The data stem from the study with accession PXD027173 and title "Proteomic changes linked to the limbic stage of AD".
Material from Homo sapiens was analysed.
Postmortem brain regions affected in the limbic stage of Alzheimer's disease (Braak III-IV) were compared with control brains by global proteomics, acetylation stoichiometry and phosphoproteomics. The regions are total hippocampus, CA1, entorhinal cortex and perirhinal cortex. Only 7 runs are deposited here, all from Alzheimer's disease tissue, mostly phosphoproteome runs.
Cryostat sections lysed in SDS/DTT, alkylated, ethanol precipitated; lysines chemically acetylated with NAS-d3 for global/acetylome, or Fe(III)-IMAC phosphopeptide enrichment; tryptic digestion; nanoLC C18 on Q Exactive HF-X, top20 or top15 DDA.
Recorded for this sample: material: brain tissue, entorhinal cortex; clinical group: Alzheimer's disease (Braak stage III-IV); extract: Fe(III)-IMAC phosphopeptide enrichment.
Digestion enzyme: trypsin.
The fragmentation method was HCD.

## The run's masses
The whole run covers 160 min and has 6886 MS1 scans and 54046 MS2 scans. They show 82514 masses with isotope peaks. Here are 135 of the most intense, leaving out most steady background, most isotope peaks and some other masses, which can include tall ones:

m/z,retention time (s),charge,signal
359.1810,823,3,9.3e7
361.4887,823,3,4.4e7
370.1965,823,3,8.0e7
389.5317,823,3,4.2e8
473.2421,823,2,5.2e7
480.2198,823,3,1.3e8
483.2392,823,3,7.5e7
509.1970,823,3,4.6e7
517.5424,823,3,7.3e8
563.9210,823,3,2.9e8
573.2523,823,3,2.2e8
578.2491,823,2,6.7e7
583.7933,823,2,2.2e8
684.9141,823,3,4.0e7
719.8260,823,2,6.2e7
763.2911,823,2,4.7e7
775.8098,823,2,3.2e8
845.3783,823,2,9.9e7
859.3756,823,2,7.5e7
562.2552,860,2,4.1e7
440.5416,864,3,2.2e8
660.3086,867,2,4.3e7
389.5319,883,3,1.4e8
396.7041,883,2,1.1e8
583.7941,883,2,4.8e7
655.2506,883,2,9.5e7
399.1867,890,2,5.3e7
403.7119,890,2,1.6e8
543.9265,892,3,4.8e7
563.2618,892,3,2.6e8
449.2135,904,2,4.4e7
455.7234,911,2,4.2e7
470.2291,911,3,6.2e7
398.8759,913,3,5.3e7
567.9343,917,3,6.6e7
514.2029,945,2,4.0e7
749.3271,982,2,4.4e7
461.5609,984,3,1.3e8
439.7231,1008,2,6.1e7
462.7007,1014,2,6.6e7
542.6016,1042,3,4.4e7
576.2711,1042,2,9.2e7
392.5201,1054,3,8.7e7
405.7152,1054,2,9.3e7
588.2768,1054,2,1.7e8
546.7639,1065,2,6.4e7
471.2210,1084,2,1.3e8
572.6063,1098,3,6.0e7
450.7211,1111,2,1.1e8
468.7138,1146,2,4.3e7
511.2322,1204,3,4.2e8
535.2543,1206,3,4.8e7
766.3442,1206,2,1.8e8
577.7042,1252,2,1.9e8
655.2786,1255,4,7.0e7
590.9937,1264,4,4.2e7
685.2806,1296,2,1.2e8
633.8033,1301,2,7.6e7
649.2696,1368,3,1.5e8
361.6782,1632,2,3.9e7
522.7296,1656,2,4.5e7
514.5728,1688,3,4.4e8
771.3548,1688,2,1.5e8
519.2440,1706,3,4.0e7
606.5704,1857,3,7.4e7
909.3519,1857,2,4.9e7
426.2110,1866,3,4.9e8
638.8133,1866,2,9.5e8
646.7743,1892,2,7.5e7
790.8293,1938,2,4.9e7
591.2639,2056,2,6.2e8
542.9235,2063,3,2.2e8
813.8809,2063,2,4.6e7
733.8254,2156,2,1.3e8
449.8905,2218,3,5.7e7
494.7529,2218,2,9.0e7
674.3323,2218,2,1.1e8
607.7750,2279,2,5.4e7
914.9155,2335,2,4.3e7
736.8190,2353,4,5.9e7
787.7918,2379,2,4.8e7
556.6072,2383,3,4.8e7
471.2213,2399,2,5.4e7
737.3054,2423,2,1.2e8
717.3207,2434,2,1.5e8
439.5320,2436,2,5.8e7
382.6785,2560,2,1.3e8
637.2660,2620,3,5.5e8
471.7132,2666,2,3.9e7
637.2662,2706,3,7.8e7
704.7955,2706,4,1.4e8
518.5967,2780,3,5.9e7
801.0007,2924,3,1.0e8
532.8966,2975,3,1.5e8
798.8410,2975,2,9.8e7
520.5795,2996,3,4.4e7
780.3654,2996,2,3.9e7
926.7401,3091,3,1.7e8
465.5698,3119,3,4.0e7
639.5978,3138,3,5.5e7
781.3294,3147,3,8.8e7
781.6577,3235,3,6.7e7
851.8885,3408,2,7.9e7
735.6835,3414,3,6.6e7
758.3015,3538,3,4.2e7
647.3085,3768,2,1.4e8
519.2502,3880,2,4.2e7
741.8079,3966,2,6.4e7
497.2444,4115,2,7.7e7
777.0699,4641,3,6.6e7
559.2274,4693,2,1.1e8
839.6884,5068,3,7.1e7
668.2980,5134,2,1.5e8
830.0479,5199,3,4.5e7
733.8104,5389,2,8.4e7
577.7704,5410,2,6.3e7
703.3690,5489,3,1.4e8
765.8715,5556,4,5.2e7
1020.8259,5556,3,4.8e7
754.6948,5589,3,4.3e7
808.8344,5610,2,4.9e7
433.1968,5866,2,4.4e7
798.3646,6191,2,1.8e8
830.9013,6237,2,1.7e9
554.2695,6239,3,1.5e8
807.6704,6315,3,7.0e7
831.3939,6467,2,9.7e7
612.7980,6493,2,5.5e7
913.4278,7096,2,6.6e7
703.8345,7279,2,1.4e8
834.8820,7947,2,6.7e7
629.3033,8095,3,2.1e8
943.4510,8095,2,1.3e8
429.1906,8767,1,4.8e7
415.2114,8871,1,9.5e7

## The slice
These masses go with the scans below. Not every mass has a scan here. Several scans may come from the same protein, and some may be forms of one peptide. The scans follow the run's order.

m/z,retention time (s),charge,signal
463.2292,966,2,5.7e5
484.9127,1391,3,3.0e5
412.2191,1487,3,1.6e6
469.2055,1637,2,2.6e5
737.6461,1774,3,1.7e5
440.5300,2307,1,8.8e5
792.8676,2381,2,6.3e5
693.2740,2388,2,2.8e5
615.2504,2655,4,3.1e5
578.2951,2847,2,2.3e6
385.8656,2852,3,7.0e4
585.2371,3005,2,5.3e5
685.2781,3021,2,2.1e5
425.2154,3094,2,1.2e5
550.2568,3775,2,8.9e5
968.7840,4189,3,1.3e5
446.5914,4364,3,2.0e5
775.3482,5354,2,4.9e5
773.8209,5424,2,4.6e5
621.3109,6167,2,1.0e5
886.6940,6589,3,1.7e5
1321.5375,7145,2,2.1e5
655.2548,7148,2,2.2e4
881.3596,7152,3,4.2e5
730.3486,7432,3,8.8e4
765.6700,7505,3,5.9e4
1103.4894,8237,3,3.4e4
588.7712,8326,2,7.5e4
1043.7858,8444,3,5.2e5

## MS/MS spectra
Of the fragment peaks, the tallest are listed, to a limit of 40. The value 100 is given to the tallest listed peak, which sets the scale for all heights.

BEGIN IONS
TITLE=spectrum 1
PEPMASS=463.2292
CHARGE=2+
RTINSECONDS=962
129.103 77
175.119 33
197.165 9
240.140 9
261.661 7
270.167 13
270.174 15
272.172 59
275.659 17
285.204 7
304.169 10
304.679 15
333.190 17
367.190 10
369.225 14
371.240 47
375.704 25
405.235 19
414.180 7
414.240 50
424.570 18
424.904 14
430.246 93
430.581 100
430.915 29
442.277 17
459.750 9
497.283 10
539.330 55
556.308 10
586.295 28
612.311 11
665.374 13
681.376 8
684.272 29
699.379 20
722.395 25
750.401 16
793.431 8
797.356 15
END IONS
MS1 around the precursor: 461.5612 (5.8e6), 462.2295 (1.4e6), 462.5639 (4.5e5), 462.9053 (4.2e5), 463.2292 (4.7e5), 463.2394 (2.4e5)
Call: KLSASS(ph)PR (moderate); else KLS(ph)ASSPR (very low); else KLSAS(ph)SPR (very low)
Source protein: Zinc finger MYND domain-containing protein 11 (ZMYND11, Q15326)
Assigned peaks for the leading candidate: 175.119 y1; 272.172 y2; 414.240 p-H3PO4²⁺; 556.308 b6-H3PO4; 586.295 y6-H3PO4; 684.272 y6; 699.379 y7-H3PO4; 797.356 y7

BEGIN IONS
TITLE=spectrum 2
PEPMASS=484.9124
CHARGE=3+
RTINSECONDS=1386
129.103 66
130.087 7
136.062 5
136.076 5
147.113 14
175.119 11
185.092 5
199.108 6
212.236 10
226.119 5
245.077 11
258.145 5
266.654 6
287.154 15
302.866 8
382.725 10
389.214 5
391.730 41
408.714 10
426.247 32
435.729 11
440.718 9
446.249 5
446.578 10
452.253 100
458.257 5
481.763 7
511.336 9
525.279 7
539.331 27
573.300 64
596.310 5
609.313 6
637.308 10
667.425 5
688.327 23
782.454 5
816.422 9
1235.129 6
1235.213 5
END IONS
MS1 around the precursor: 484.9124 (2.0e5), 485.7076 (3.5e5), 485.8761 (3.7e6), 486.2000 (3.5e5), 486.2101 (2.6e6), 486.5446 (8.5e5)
Call: RSS(ph)IIKDPSNQK (low); else RS(ph)SIIKDPSNQK (low)
Source protein: Inactive phospholipase C-like protein 1 (PLCL1, Q15111)
Assigned peaks for the leading candidate: 129.103 y1-H2O; 130.087 y1-NH3; 147.113 y1; 185.092 PS internal; 258.145 y2-NH3; 287.154 y5²⁺; 389.214 y3; 391.730 b7-H3PO4²⁺; 408.714 y7²⁺; 426.247 b4-H3PO4; 440.718 b7²⁺; 452.253 p-H3PO4³⁺; 539.331 b5-H3PO4; 573.300 y5; 609.313 a5; 637.308 b5; 667.425 b6-H3PO4; 688.327 y6; 782.454 b7-H3PO4; 816.422 y7

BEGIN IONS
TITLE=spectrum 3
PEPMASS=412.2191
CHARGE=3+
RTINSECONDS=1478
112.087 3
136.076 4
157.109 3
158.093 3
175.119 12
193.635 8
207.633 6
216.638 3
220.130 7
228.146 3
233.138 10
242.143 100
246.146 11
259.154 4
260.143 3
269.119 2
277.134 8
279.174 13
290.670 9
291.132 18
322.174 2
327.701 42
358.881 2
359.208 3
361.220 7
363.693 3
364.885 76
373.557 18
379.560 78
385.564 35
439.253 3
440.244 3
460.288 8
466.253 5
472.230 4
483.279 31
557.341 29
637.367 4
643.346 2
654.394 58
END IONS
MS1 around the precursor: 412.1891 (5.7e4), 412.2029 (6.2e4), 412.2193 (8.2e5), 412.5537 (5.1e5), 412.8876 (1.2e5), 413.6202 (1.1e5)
Call: RRTS(ph)PPVSVR (very high)
Source protein: Syntaphilin (SNPH, O15079)
Assigned peaks: 112.087 imm R-NH3; 157.109 b2²⁺; 158.093 y1-NH3; 175.119 y1; 207.633 b3²⁺; 242.143 b4-H3PO4²⁺; 279.174 y5²⁺; 290.670 b5-H3PO4²⁺; 291.132 b4²⁺; 327.701 y6²⁺; 361.220 y3; 379.560 p-H3PO4³⁺; 460.288 y4; 472.230 b8-H2O²⁺; 483.279 b4-H3PO4; 557.341 y5; 637.367 y6-NH3; 654.394 y6

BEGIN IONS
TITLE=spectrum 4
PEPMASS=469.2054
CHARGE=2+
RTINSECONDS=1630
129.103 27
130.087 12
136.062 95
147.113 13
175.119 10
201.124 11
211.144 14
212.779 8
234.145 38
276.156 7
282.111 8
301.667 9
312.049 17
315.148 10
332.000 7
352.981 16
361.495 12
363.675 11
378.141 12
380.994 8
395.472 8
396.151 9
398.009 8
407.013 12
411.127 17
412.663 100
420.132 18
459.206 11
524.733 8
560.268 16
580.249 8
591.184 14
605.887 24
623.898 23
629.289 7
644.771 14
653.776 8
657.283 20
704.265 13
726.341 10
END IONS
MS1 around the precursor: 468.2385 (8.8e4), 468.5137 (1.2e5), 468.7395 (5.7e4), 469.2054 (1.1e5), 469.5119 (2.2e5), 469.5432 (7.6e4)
Call: LPS(ph)PNDSK (very high)
Source protein: Receptor tyrosine-protein kinase erbB-4 (ERBB4, Q15303)
Assigned peaks: 129.103 y1-H2O; 130.087 y1-NH3; 147.113 y1; 211.144 b2; 234.145 y2; 315.148 y6-H3PO4²⁺; 363.675 y7-H3PO4²⁺; 378.141 b3; 412.663 y7²⁺; 560.268 y5; 591.184 PS(ph)PND internal; 629.289 y6-H3PO4; 704.265 b6; 726.341 y7-H3PO4

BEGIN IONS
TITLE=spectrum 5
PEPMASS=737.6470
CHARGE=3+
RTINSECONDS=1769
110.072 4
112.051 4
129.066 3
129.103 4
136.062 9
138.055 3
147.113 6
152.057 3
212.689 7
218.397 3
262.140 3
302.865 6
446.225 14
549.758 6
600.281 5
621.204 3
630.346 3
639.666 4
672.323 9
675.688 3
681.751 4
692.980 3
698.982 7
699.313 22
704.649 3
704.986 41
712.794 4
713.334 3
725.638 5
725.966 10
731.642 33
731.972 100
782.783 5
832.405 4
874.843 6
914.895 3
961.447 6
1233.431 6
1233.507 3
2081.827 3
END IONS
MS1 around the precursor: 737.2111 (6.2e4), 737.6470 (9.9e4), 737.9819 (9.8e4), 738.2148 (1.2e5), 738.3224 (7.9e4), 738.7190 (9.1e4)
Call: QRGS(ph)ETGSETHESDLAPSDK (low); else QRGSETGS(ph)ETHESDLAPSDK (very low)
Source protein: Protein PRRC2A (PRRC2A, P48634)
Assigned peaks for the leading candidate: 110.072 imm H; 129.103 y1-H2O; 147.113 y1; 262.140 y2; 446.225 y4; 549.758 y10²⁺; 600.281 y11²⁺; 621.204 b5-NH3; 630.346 y6; 681.751 b12-NH3²⁺; 699.313 y13-H2O²⁺; 704.986 p-H3PO4³⁺; 731.642 p-H2O³⁺; 731.972 p-NH3³⁺; 782.783 b14-NH3²⁺; 832.405 y8; 874.843 b16-NH3²⁺; 914.895 y18-H3PO4²⁺; 961.447 y9

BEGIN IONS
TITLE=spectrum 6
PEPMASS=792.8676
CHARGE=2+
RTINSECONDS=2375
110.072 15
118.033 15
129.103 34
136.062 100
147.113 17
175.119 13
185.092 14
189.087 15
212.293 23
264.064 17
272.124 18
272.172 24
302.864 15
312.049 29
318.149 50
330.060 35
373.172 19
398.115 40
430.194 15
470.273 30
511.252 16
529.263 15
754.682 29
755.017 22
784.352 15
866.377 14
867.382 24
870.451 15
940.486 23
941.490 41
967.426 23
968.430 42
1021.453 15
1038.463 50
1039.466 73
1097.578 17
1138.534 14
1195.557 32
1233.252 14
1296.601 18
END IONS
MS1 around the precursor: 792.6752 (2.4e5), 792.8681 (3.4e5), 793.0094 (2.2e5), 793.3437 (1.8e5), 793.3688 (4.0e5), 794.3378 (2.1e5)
Call: TSTTGVATTQS(ph)PTPR (high); else TSTTGVATT(ph)QSPTPR (very low)
Source protein: LIM domain only protein 7 (LMO7, Q8WWI1)
Assigned peaks for the leading candidate: 175.119 y1; 189.087 b2; 272.124 b3-H2O; 272.172 y2; 373.172 b4-H2O; 430.194 b5-H2O; 470.273 y4; 529.263 b6-H2O; 784.352 p-NH3²⁺; 866.377 y7; 940.486 y9-H3PO4; 967.426 y8; 1038.463 y9

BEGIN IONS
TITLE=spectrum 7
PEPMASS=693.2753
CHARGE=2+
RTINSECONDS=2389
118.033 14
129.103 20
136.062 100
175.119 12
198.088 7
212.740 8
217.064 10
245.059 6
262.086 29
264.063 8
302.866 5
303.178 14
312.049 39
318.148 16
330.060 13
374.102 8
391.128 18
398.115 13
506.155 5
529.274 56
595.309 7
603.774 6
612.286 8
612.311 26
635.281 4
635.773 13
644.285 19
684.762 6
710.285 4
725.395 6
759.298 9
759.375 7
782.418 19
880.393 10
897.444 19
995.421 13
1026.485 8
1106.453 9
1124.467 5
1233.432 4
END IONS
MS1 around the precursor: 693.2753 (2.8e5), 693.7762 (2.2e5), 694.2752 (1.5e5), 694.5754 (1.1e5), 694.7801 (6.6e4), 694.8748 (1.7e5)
Call: M(ox)NEDGLT(ph)PEQR (very high)
Source protein: Visinin-like protein 1 (VSNL1, P62760)
Assigned peaks: 175.119 y1; 198.088 b2-CH4SO; 245.059 b2-NH3; 262.086 b2; 303.178 y2; 374.102 b3-NH3; 391.128 b3; 506.155 b4; 529.274 y4; 612.311 y5-H3PO4; 644.285 p-H3PO4²⁺; 684.762 p-NH3²⁺; 710.285 y5; 725.395 y6-H3PO4; 759.298 b7-H3PO4; 782.418 y7-H3PO4; 880.393 y7; 897.444 y8-H3PO4; 995.421 y8; 1026.485 y9-H3PO4; 1106.453 y9-H2O; 1124.467 y9

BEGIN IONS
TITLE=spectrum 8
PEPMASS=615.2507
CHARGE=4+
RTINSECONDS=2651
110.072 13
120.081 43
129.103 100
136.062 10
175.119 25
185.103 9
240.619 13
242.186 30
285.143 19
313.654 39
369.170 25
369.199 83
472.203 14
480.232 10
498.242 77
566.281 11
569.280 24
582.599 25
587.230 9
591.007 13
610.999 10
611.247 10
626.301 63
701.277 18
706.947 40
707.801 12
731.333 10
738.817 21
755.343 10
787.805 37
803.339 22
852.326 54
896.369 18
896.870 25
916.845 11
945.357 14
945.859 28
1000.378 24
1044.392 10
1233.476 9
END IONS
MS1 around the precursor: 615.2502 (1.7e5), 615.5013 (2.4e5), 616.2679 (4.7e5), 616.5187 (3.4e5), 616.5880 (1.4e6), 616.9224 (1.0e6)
Call: LKFS(ph)DEEDGRDSDEEGAEGHR (high)
Source protein: Protein PRRC2A (PRRC2A, P48634)
Assigned peaks: 110.072 imm H; 120.081 imm F; 175.119 y1; 185.103 y3²⁺; 240.619 y4-H2O²⁺; 242.186 b2; 285.143 y5²⁺; 313.654 y6²⁺; 369.170 y7-H2O²⁺; 369.199 y3; 472.203 y13³⁺; 480.232 y4-H2O; 498.242 y4; 569.280 y5; 610.999 p-NH3⁴⁺; 611.247 p-NH3⁴⁺ M+1; 626.301 y6; 707.801 y13²⁺; 738.817 b13-H3PO4²⁺; 755.343 y7; 787.805 b13²⁺; 803.339 b14-H3PO4²⁺; 852.326 b14²⁺; 896.369 b16-H3PO4²⁺; 896.870 b16-H3PO4²⁺ M+1; 916.845 b15²⁺; 945.357 b16²⁺; 945.859 b16²⁺ M+1; 1044.392 b8

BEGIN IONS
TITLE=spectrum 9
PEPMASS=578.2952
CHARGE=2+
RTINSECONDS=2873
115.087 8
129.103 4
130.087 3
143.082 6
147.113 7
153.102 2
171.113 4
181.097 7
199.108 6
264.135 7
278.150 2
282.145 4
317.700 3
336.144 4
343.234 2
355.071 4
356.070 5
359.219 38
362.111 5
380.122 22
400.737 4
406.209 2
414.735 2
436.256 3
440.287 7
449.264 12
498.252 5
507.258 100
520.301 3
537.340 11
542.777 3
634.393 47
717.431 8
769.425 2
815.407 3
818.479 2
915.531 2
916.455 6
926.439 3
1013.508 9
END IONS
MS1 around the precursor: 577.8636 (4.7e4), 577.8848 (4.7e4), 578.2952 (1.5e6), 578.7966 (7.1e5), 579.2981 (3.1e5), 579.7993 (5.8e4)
Call: AAPTT(ph)PPPPVK (very high)
Source protein: NCK-interacting protein with SH3 domain (NCKIPSD, Q9NZQ3)
Assigned peaks: 115.087 a2; 129.103 y1-H2O; 130.087 y1-NH3; 143.082 b2; 147.113 y1; 171.113 PT-CO internal; 181.097 PT-H2O internal; 199.108 PT internal; 317.700 y6²⁺; 343.234 y3; 359.219 y7-H3PO4²⁺; 362.111 PTT(ph)-H2O internal; 380.122 PTT(ph) internal; 440.287 y4; 498.252 y9-H2O²⁺; 507.258 y9²⁺; 537.340 y5; 542.777 y10²⁺; 634.393 y6; 717.431 y7-H3PO4; 815.407 y7; 818.479 y8-H3PO4; 915.531 y9-H3PO4; 916.455 y8; 1013.508 y9

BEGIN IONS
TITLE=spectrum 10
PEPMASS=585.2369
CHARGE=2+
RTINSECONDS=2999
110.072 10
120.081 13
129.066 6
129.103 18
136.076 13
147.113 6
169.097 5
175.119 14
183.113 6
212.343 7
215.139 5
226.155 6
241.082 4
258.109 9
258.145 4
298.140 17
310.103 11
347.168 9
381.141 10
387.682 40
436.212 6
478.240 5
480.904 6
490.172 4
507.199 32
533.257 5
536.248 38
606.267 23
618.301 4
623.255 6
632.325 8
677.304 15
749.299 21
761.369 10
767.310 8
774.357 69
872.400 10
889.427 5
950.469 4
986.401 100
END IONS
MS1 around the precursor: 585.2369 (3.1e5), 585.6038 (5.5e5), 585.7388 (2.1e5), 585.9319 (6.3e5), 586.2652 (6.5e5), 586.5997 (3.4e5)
Call: LS(ph)DPAVC(cam)GDR (very high)
Source protein: Syntaphilin (SNPH, O15079)
Assigned peaks: 169.097 PA internal; 175.119 y1; 183.113 b2-H3PO4; 298.140 b3-H3PO4; 347.168 y3; 387.682 y7²⁺; 490.172 y4-NH3; 507.199 y4; 536.248 p-H3PO4²⁺; 606.267 y5; 677.304 y6; 774.357 y7

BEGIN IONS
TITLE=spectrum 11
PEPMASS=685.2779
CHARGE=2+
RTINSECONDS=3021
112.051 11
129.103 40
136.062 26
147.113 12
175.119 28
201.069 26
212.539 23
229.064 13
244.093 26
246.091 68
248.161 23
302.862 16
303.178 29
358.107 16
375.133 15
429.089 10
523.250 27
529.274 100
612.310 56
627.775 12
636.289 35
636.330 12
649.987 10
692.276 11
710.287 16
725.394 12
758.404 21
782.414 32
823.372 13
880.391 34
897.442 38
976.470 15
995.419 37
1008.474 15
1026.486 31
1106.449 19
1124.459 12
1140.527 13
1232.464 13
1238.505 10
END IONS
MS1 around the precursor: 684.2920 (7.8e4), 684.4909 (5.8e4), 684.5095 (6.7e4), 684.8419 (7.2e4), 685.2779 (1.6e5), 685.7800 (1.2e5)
Against scan 7, this peptide measures about 15.99 Da lighter. Shared peaks include scan 7's y1, y2, y4, y5, y7, y8 and y9. Moved by the same mass: that scan's b2 to 246.091, b3 to 375.133.
Call: MNEDGLT(ph)PEQR (very high)
Source protein: Visinin-like protein 1 (VSNL1, P62760)
Assigned peaks: 175.119 y1; 229.064 b2-NH3; 244.093 NE internal; 246.091 b2; 303.178 y2; 358.107 b3-NH3; 375.133 b3; 529.274 y4; 612.310 y5-H3PO4; 636.289 p-H3PO4²⁺; 692.276 y5-H2O; 710.287 y5; 725.394 y6-H3PO4; 782.414 y7-H3PO4; 823.372 y6; 880.391 y7; 897.442 y8-H3PO4; 995.419 y8; 1026.486 y9-H3PO4; 1106.449 y9-H2O; 1124.459 y9; 1140.527 y10-H3PO4; 1238.505 y10

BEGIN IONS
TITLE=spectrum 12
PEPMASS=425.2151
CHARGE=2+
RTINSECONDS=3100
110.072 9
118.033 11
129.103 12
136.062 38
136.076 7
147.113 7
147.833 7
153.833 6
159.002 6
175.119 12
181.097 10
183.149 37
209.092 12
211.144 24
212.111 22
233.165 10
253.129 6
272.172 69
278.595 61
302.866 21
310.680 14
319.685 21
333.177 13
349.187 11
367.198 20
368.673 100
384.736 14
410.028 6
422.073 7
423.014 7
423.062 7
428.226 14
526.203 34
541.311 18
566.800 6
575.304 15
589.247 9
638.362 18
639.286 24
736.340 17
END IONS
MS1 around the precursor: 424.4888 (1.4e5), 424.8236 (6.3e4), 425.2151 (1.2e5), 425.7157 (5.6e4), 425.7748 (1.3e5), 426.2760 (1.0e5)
Call: LPLSS(ph)PR (high); else LPLS(ph)SPR (very low)
Source protein: Protocadherin-17 (PCDH17, O14917) (or a close relative)
Assigned peaks for the leading candidate: 175.119 y1; 183.149 a2; 211.144 b2; 272.172 y2; 319.685 y6-H3PO4²⁺; 368.673 y6²⁺; 428.226 y4-H3PO4; 526.203 y4; 541.311 y5-H3PO4; 638.362 y6-H3PO4; 639.286 y5; 736.340 y6

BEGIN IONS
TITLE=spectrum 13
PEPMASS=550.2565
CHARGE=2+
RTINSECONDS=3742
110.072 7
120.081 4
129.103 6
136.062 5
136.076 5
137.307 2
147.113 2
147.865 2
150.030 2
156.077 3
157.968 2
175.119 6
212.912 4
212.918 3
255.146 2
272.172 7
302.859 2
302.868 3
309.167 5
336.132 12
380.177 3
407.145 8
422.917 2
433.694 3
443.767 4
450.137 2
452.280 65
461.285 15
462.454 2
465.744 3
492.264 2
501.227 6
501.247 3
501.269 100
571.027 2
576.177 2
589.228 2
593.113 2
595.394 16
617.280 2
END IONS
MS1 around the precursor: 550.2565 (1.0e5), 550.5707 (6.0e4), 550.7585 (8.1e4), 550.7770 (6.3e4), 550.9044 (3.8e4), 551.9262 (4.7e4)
Call: no peptide assigned

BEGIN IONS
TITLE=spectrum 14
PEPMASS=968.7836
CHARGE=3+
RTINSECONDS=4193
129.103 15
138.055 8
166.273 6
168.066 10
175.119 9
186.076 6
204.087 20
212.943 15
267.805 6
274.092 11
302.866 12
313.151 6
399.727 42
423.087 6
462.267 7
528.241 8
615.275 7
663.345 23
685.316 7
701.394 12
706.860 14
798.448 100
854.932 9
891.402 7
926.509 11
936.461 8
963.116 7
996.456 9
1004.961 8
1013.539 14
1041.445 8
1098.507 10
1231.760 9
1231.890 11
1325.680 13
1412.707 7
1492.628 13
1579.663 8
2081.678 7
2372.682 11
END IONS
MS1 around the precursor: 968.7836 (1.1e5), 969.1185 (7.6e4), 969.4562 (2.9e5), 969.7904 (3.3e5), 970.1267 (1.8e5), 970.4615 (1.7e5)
Call: TKDQPDGSSLS(ph)PAQSPSQSQPPAASSLR (low); else TKDQPDGSS(ph)LSPAQSPSQSQPPAASSLR (very low); else TKDQPDGS(ph)SLSPAQSPSQSQPPAASSLR (very low)
Source protein: Myosin phosphatase Rho-interacting protein (MPRIP, Q6WCQ1)
Assigned peaks for the leading candidate: 175.119 y1; 313.151 QSP internal; 399.727 y8²⁺; 462.267 y4; 528.241 PSQSQ internal; 663.345 y13²⁺; 685.316 b6; 701.394 y7; 706.860 y14²⁺; 798.448 y8; 854.932 y17²⁺; 926.509 y9; 963.116 p-NH3³⁺; 1004.961 b20-H3PO4²⁺; 1013.539 y10; 1098.507 b11-H3PO4; 1325.680 y13; 1412.707 y14; 1492.628 b14; 1579.663 b15

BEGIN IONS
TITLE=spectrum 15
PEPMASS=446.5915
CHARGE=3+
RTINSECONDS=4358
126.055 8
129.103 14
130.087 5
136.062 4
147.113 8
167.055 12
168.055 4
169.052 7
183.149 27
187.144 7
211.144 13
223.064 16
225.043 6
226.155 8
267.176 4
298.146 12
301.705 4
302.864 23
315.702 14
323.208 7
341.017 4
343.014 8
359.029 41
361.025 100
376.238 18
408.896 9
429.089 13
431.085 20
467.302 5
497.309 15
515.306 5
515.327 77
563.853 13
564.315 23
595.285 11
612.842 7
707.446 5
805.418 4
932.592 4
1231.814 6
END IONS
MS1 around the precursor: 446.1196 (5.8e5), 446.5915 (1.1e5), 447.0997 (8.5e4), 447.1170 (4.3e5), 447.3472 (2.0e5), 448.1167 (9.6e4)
Call: LPPPKPLPGT(ph)LK (very high)
Source protein: Disintegrin and metalloproteinase domain-containing protein 10 (ADAM10, O14672)
Assigned peaks: 129.103 y1-H2O; 130.087 y1-NH3; 147.113 y1; 183.149 a2; 211.144 b2; 226.155 PK internal; 267.176 b5²⁺; 298.146 y5²⁺; 315.702 b6²⁺; 323.208 PPK internal; 408.896 y11³⁺; 497.309 y5-H3PO4; 563.853 y11-H3PO4²⁺; 564.315 y10²⁺; 595.285 y5; 612.842 y11²⁺; 707.446 y7-H3PO4; 805.418 y7; 932.592 y9-H3PO4

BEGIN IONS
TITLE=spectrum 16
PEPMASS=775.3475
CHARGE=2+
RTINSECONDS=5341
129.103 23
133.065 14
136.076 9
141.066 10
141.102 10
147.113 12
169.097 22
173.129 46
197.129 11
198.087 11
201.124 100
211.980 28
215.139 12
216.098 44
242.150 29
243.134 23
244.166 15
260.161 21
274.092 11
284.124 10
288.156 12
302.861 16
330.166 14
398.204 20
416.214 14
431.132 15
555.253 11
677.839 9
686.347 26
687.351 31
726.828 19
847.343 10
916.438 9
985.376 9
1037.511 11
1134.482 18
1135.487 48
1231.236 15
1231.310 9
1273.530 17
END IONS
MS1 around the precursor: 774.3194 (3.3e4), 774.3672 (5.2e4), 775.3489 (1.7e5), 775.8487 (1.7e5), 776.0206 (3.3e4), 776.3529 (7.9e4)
Call: SLSQPSPS(ph)PAGGGSQL (low); else SLSQPS(ph)PSPAGGGSQL (low)
Source protein: Syntaphilin (SNPH, O15079)
Assigned peaks for the leading candidate: 173.129 a2; 201.124 b2; 242.150 y2-H2O; 243.134 y2-NH3; 260.161 y2; 288.156 b3; 330.166 y3-NH3; 398.204 b4-H2O; 416.214 b4; 686.347 y8; 1134.482 y12

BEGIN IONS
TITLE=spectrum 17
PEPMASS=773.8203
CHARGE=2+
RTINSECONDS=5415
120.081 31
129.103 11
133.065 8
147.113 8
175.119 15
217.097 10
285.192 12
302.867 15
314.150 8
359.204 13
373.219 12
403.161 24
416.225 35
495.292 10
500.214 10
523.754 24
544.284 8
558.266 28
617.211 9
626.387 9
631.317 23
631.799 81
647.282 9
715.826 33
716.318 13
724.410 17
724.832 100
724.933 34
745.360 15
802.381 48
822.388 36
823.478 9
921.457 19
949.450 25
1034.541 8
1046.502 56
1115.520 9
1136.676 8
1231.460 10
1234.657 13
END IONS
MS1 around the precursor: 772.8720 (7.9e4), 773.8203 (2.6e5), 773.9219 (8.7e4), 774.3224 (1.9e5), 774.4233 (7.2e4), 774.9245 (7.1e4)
Call: ADFS(ph)PFGNSQGPSR (very high)
Source protein: Rab3 GTPase-activating protein non-catalytic subunit (RAB3GAP2, Q9H2M9)
Assigned peaks: 120.081 imm F; 175.119 y1; 359.204 y3; 403.161 b4-H3PO4; 416.225 y4; 500.214 b5-H3PO4; 523.754 y10²⁺; 544.284 y5; 558.266 y11-H3PO4²⁺; 631.317 y6; 631.799 y12-H3PO4²⁺; 647.282 b6-H3PO4; 724.832 p-H3PO4²⁺; 745.360 y7; 802.381 y8; 949.450 y9; 1046.502 y10; 1115.520 y11-H3PO4

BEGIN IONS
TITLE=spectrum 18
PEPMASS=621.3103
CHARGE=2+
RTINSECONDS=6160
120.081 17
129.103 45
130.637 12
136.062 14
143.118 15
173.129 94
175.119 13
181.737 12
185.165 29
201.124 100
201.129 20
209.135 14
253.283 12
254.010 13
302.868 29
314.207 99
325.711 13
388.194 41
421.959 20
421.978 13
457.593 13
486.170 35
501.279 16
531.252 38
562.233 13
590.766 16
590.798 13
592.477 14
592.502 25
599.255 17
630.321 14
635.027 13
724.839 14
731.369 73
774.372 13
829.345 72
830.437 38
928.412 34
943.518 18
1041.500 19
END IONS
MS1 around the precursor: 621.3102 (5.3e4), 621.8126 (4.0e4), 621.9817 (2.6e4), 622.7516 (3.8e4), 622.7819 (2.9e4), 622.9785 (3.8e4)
Call: SLLVTELGSS(ph)R (low); else SLLVTELGS(ph)SR (very low)
Source protein: Inositol monophosphatase 1 (IMPA1, P29218)
Assigned peaks for the leading candidate: 173.129 a2; 175.119 y1; 201.124 b2; 314.207 b3; 388.194 y4-H3PO4; 486.170 y4; 501.279 y5-H3PO4; 599.255 y5; 630.321 y6-H3PO4; 731.369 y7-H3PO4; 829.345 y7; 830.437 y8-H3PO4; 928.412 y8; 943.518 y9-H3PO4; 1041.500 y9

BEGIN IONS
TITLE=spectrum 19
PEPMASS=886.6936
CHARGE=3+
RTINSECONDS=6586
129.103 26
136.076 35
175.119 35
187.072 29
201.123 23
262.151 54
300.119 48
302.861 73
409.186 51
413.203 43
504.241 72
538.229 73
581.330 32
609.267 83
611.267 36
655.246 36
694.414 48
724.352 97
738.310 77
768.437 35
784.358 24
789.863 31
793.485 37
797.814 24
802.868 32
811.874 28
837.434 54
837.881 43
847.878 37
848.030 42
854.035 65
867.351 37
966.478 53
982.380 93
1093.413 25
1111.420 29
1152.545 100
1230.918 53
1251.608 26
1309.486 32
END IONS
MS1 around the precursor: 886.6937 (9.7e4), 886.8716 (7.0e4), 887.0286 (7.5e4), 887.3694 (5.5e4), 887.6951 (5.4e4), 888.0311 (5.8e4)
Call: LPSDPDVLEGEVT(ph)DEDEEAEM(ox)SR (very high)
Source protein: Inactive phospholipase C-like protein 1 (PLCL1, Q15111)
Assigned peaks: 175.119 y1; 187.072 EG internal; 262.151 y2; 300.119 PSD internal; 409.186 y3; 413.203 b4; 538.229 y4; 609.267 y5; 611.267 PSDPDV internal; 655.246 y11-H3PO4²⁺; 724.352 b7; 738.310 y6; 797.814 y14-H3PO4²⁺; 837.434 b8; 854.035 p-H3PO4³⁺; 867.351 y7; 966.478 b9; 982.380 y8; 1093.413 y9-H2O; 1111.420 y9; 1152.545 b11; 1251.608 b12; 1309.486 y11-H3PO4

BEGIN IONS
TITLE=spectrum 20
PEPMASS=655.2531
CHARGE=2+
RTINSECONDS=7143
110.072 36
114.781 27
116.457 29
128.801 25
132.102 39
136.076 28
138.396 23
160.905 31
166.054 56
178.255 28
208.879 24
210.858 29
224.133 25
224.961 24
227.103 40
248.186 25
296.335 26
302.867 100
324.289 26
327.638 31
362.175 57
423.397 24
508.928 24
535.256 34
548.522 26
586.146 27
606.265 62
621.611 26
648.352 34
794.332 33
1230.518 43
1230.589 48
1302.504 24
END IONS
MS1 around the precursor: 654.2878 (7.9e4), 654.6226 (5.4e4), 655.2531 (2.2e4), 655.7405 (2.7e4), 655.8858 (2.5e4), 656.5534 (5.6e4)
Call: no confident match

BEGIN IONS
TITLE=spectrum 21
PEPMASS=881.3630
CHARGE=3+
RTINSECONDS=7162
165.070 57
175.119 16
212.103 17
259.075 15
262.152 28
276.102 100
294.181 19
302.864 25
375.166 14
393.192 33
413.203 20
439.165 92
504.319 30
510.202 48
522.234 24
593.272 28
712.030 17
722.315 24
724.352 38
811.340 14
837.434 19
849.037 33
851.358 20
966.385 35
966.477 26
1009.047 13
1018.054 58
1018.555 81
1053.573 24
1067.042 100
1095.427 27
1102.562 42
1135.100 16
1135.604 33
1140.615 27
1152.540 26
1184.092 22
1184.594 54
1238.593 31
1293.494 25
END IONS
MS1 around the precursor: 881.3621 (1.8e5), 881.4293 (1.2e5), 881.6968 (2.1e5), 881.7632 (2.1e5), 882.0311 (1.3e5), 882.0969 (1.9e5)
Relative to scan 19, this peptide measures about 15.99 Da lighter. Recurring here: scan 19's b4, b7, b8, b9, b11, y1 and y2. Shifted by that mass: that scan's y3 to 393.192, y4 to 522.234, y5 to 593.272, y6 to 722.315, y7 to 851.358.
Call: LPSDPDVLEGEVT(ph)DEDEEAEMSR (very high)
Source protein: Inactive phospholipase C-like protein 1 (PLCL1, Q15111)
Assigned peaks: 175.119 y1; 262.152 y2; 393.192 y3; 413.203 b4; 522.234 y4; 593.272 y5; 722.315 y6; 724.352 b7; 837.434 b8; 851.358 y7; 966.385 y8; 966.477 b9; 1095.427 y9; 1152.540 b11; 1293.494 y11-H3PO4

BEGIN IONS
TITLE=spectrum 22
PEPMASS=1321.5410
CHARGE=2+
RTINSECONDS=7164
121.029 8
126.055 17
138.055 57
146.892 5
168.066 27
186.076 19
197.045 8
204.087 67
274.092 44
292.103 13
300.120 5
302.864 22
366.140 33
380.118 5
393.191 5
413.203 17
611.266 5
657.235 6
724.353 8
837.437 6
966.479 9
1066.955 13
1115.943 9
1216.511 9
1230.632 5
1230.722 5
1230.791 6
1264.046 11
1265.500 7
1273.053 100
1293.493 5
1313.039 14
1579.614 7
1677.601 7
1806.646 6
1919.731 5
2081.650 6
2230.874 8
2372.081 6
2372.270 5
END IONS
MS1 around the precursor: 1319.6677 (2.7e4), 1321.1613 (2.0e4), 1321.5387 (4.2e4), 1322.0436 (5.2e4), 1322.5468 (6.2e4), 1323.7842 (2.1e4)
Call: LPSDPDVLEGEVT(ph)DEDEEAEMSR (low); else LPSDPDVLEGEVTDEDEEAEMS(ph)R (low)
Source protein: Inactive phospholipase C-like protein 1 (PLCL1, Q15111)
Assigned peaks for the leading candidate: 393.191 y3; 413.203 b4; 724.353 b7; 837.437 b8; 966.479 b9; 1293.493 y11-H3PO4; 1313.039 p-NH3²⁺

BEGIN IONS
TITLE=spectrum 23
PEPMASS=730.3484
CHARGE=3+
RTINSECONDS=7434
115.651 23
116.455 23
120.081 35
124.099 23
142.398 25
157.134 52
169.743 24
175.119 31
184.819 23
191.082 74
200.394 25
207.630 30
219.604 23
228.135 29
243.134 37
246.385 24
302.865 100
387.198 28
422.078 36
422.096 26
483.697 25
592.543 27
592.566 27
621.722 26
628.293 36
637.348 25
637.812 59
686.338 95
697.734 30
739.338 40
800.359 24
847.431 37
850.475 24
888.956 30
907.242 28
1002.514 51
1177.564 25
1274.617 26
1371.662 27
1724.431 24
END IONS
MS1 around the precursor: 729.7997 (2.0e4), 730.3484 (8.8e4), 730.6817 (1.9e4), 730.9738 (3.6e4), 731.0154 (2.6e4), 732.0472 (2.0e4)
Call: unassigned

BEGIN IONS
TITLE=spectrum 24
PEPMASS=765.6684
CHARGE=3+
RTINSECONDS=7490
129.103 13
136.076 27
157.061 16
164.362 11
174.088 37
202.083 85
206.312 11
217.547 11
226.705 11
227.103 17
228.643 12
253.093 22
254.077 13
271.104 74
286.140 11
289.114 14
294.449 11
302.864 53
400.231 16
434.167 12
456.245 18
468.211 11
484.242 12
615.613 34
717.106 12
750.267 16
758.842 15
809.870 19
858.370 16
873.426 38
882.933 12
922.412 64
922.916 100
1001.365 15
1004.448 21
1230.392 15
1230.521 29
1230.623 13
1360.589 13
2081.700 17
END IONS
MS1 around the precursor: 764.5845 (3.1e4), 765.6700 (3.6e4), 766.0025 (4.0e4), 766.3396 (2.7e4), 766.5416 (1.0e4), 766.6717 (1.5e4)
Call: NSSYPETGVFVINHFTC(cam)RS(ph) (moderate); else NSSYPETGVFVINHFT(ph)C(cam)RS (very low)
Source protein: Isoform 2 of Cyclin-dependent kinase 17 (CDK17, Q00537-2)
Assigned peaks for the leading candidate: 136.076 imm Y; 174.088 a2; 202.083 b2; 227.103 PE internal; 271.104 b3-H2O; 289.114 b3; 434.167 b4-H2O; 484.242 PETGV internal; 750.267 y5; 758.842 y12²⁺; 873.426 y15-H3PO4²⁺; 922.412 y15²⁺; 922.916 y15²⁺ M+1; 1001.365 y7; 1360.589 y10

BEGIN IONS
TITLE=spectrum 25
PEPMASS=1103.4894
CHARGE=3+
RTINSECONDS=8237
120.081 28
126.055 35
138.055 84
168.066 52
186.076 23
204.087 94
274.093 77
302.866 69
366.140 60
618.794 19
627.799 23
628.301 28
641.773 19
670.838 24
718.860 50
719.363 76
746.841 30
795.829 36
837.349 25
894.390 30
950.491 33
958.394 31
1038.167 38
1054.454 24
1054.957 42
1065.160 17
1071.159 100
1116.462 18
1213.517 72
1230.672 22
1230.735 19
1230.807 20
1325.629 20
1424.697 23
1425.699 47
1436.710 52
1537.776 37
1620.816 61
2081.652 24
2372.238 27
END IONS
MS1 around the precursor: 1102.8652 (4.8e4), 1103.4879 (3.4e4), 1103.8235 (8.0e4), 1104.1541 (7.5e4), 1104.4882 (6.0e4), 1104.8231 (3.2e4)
Call: RPEFFTFGGNTAVLT(ph)PLS(ph)PSASENC(cam)SAYK (high)
Source protein: Trafficking protein particle complex subunit 8 (TRAPPC8, Q9Y2L5)
Assigned peaks: 120.081 imm F; 618.794 b11-H2O²⁺; 627.799 b11²⁺; 628.301 b11²⁺ M+1; 641.773 y12-H3PO4²⁺; 746.841 y14-H3PO4²⁺; 795.829 y14²⁺; 837.349 y15-H3PO4²⁺; 958.394 y8; 1116.462 y10; 1213.517 y11; 1325.629 b12; 1424.697 b13; 1537.776 b14; 1620.816 b15-H3PO4

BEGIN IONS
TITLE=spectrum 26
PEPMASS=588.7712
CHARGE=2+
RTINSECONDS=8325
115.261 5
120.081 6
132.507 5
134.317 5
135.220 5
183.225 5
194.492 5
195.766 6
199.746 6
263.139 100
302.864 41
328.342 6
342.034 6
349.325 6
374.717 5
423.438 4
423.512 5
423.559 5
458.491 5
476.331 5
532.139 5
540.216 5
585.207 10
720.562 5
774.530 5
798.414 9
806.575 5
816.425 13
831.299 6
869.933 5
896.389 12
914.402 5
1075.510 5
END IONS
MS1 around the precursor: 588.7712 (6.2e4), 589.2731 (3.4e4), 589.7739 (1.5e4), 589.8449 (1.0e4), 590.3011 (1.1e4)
Call: not identified

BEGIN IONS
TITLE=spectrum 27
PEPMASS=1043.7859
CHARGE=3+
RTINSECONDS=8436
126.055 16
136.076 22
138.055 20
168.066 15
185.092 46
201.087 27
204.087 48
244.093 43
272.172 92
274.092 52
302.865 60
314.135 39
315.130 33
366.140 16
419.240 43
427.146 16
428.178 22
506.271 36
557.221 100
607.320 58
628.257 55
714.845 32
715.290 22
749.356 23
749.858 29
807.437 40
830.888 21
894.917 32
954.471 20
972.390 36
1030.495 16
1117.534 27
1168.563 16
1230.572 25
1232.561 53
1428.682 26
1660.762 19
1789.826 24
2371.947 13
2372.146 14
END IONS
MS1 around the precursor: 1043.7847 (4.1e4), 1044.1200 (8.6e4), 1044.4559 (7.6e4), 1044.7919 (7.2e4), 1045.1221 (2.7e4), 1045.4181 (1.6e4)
Call: (ac)-AAENEASQESALGAYS(ph)PVDYM(ox)SITSFPR (very high)
Source protein: Glutathione hydrolase 7 (GGT7, Q9UJ14)
Assigned peaks: 136.076 imm Y; 185.092 b2; 201.087 AE internal; 244.093 EN internal; 272.172 y2; 314.135 b3; 315.130 AEN internal; 419.240 y3; 428.178 b4; 506.271 y4; 557.221 b5; 607.320 y5; 628.257 b6; 714.845 y12²⁺; 715.290 b7; 749.356 y13-H3PO4²⁺; 749.858 y13-H3PO4²⁺ M+1; 807.437 y7; 830.888 y14-H3PO4²⁺; 894.917 y16-H3PO4²⁺; 954.471 y8; 972.390 b9; 1030.495 y19-H3PO4²⁺; 1117.534 y9; 1168.563 y10-CH4SO; 1232.561 y10; 1428.682 y12; 1660.762 y14-H3PO4

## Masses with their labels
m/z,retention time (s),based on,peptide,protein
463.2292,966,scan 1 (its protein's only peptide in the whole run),KLSASS(ph)PR (site uncertain),ZMYND11 (rests on one peptide)
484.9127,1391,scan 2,RSS(ph)IIKDPSNQK (site uncertain),PLCL1
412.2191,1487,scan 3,RRTS(ph)PPVSVR,SNPH
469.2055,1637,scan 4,LPS(ph)PNDSK,ERBB4
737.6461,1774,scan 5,QRGS(ph)ETGSETHESDLAPSDK (site uncertain),PRRC2A
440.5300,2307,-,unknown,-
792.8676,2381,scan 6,TSTTGVATTQS(ph)PTPR (site uncertain),LMO7
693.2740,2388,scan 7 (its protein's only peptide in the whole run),M(ox)NEDGLT(ph)PEQR,VSNL1 (rests on one peptide)
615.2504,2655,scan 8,LKFS(ph)DEEDGRDSDEEGAEGHR,PRRC2A
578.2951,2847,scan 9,AAPTT(ph)PPPPVK,NCKIPSD
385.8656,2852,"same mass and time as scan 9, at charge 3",AAPTT(ph)PPPPVK,NCKIPSD
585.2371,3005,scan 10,LS(ph)DPAVC(cam)GDR,SNPH
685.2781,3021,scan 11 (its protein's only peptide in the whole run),MNEDGLT(ph)PEQR,VSNL1 (rests on one peptide)
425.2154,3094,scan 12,LPLSS(ph)PR (site uncertain),PCDH17 (or a close relative)
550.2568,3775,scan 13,unknown,-
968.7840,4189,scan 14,TKDQPDGSSLS(ph)PAQSPSQSQPPAASSLR (site uncertain),MPRIP
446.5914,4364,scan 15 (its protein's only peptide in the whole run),LPPPKPLPGT(ph)LK,ADAM10 (rests on one peptide)
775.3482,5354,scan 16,SLSQPSPS(ph)PAGGGSQL (site uncertain),SNPH
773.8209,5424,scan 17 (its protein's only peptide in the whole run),ADFS(ph)PFGNSQGPSR,RAB3GAP2 (rests on one peptide)
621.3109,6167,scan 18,SLLVTELGSS(ph)R (site uncertain),IMPA1
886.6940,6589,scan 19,LPSDPDVLEGEVT(ph)DEDEEAEM(ox)SR,PLCL1
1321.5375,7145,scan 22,LPSDPDVLEGEVT(ph)DEDEEAEMSR (site uncertain),PLCL1
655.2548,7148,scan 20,unknown,-
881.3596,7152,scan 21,LPSDPDVLEGEVT(ph)DEDEEAEMSR,PLCL1
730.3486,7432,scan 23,unknown,-
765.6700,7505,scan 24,NSSYPETGVFVINHFTC(cam)RS(ph) (site uncertain),CDK17
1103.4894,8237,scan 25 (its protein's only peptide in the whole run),RPEFFTFGGNTAVLT(ph)PLS(ph)PSASENC(cam)SAYK,TRAPPC8 (rests on one peptide)
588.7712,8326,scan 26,unknown,-
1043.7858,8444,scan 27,(ac)-AAENEASQESALGAYS(ph)PVDYM(ox)SITSFPR,GGT7

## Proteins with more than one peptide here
- Scans 2, 19, 21 and 22: 2 peptides of Inactive phospholipase C-like protein 1 (PLCL1, Q15111). These scans cover residues 75-86 and 544-566 of its 1095 residues.
- Scans 3, 10 and 16: 3 peptides of Syntaphilin (SNPH, O15079). These scans cover residues 17-26, 218-227 and 479-494 of its 494 residues.
- Scans 5 and 8: 2 peptides of Protein PRRC2A (PRRC2A, P48634). These scans cover residues 339-359 and 1103-1122 of its 2157 residues.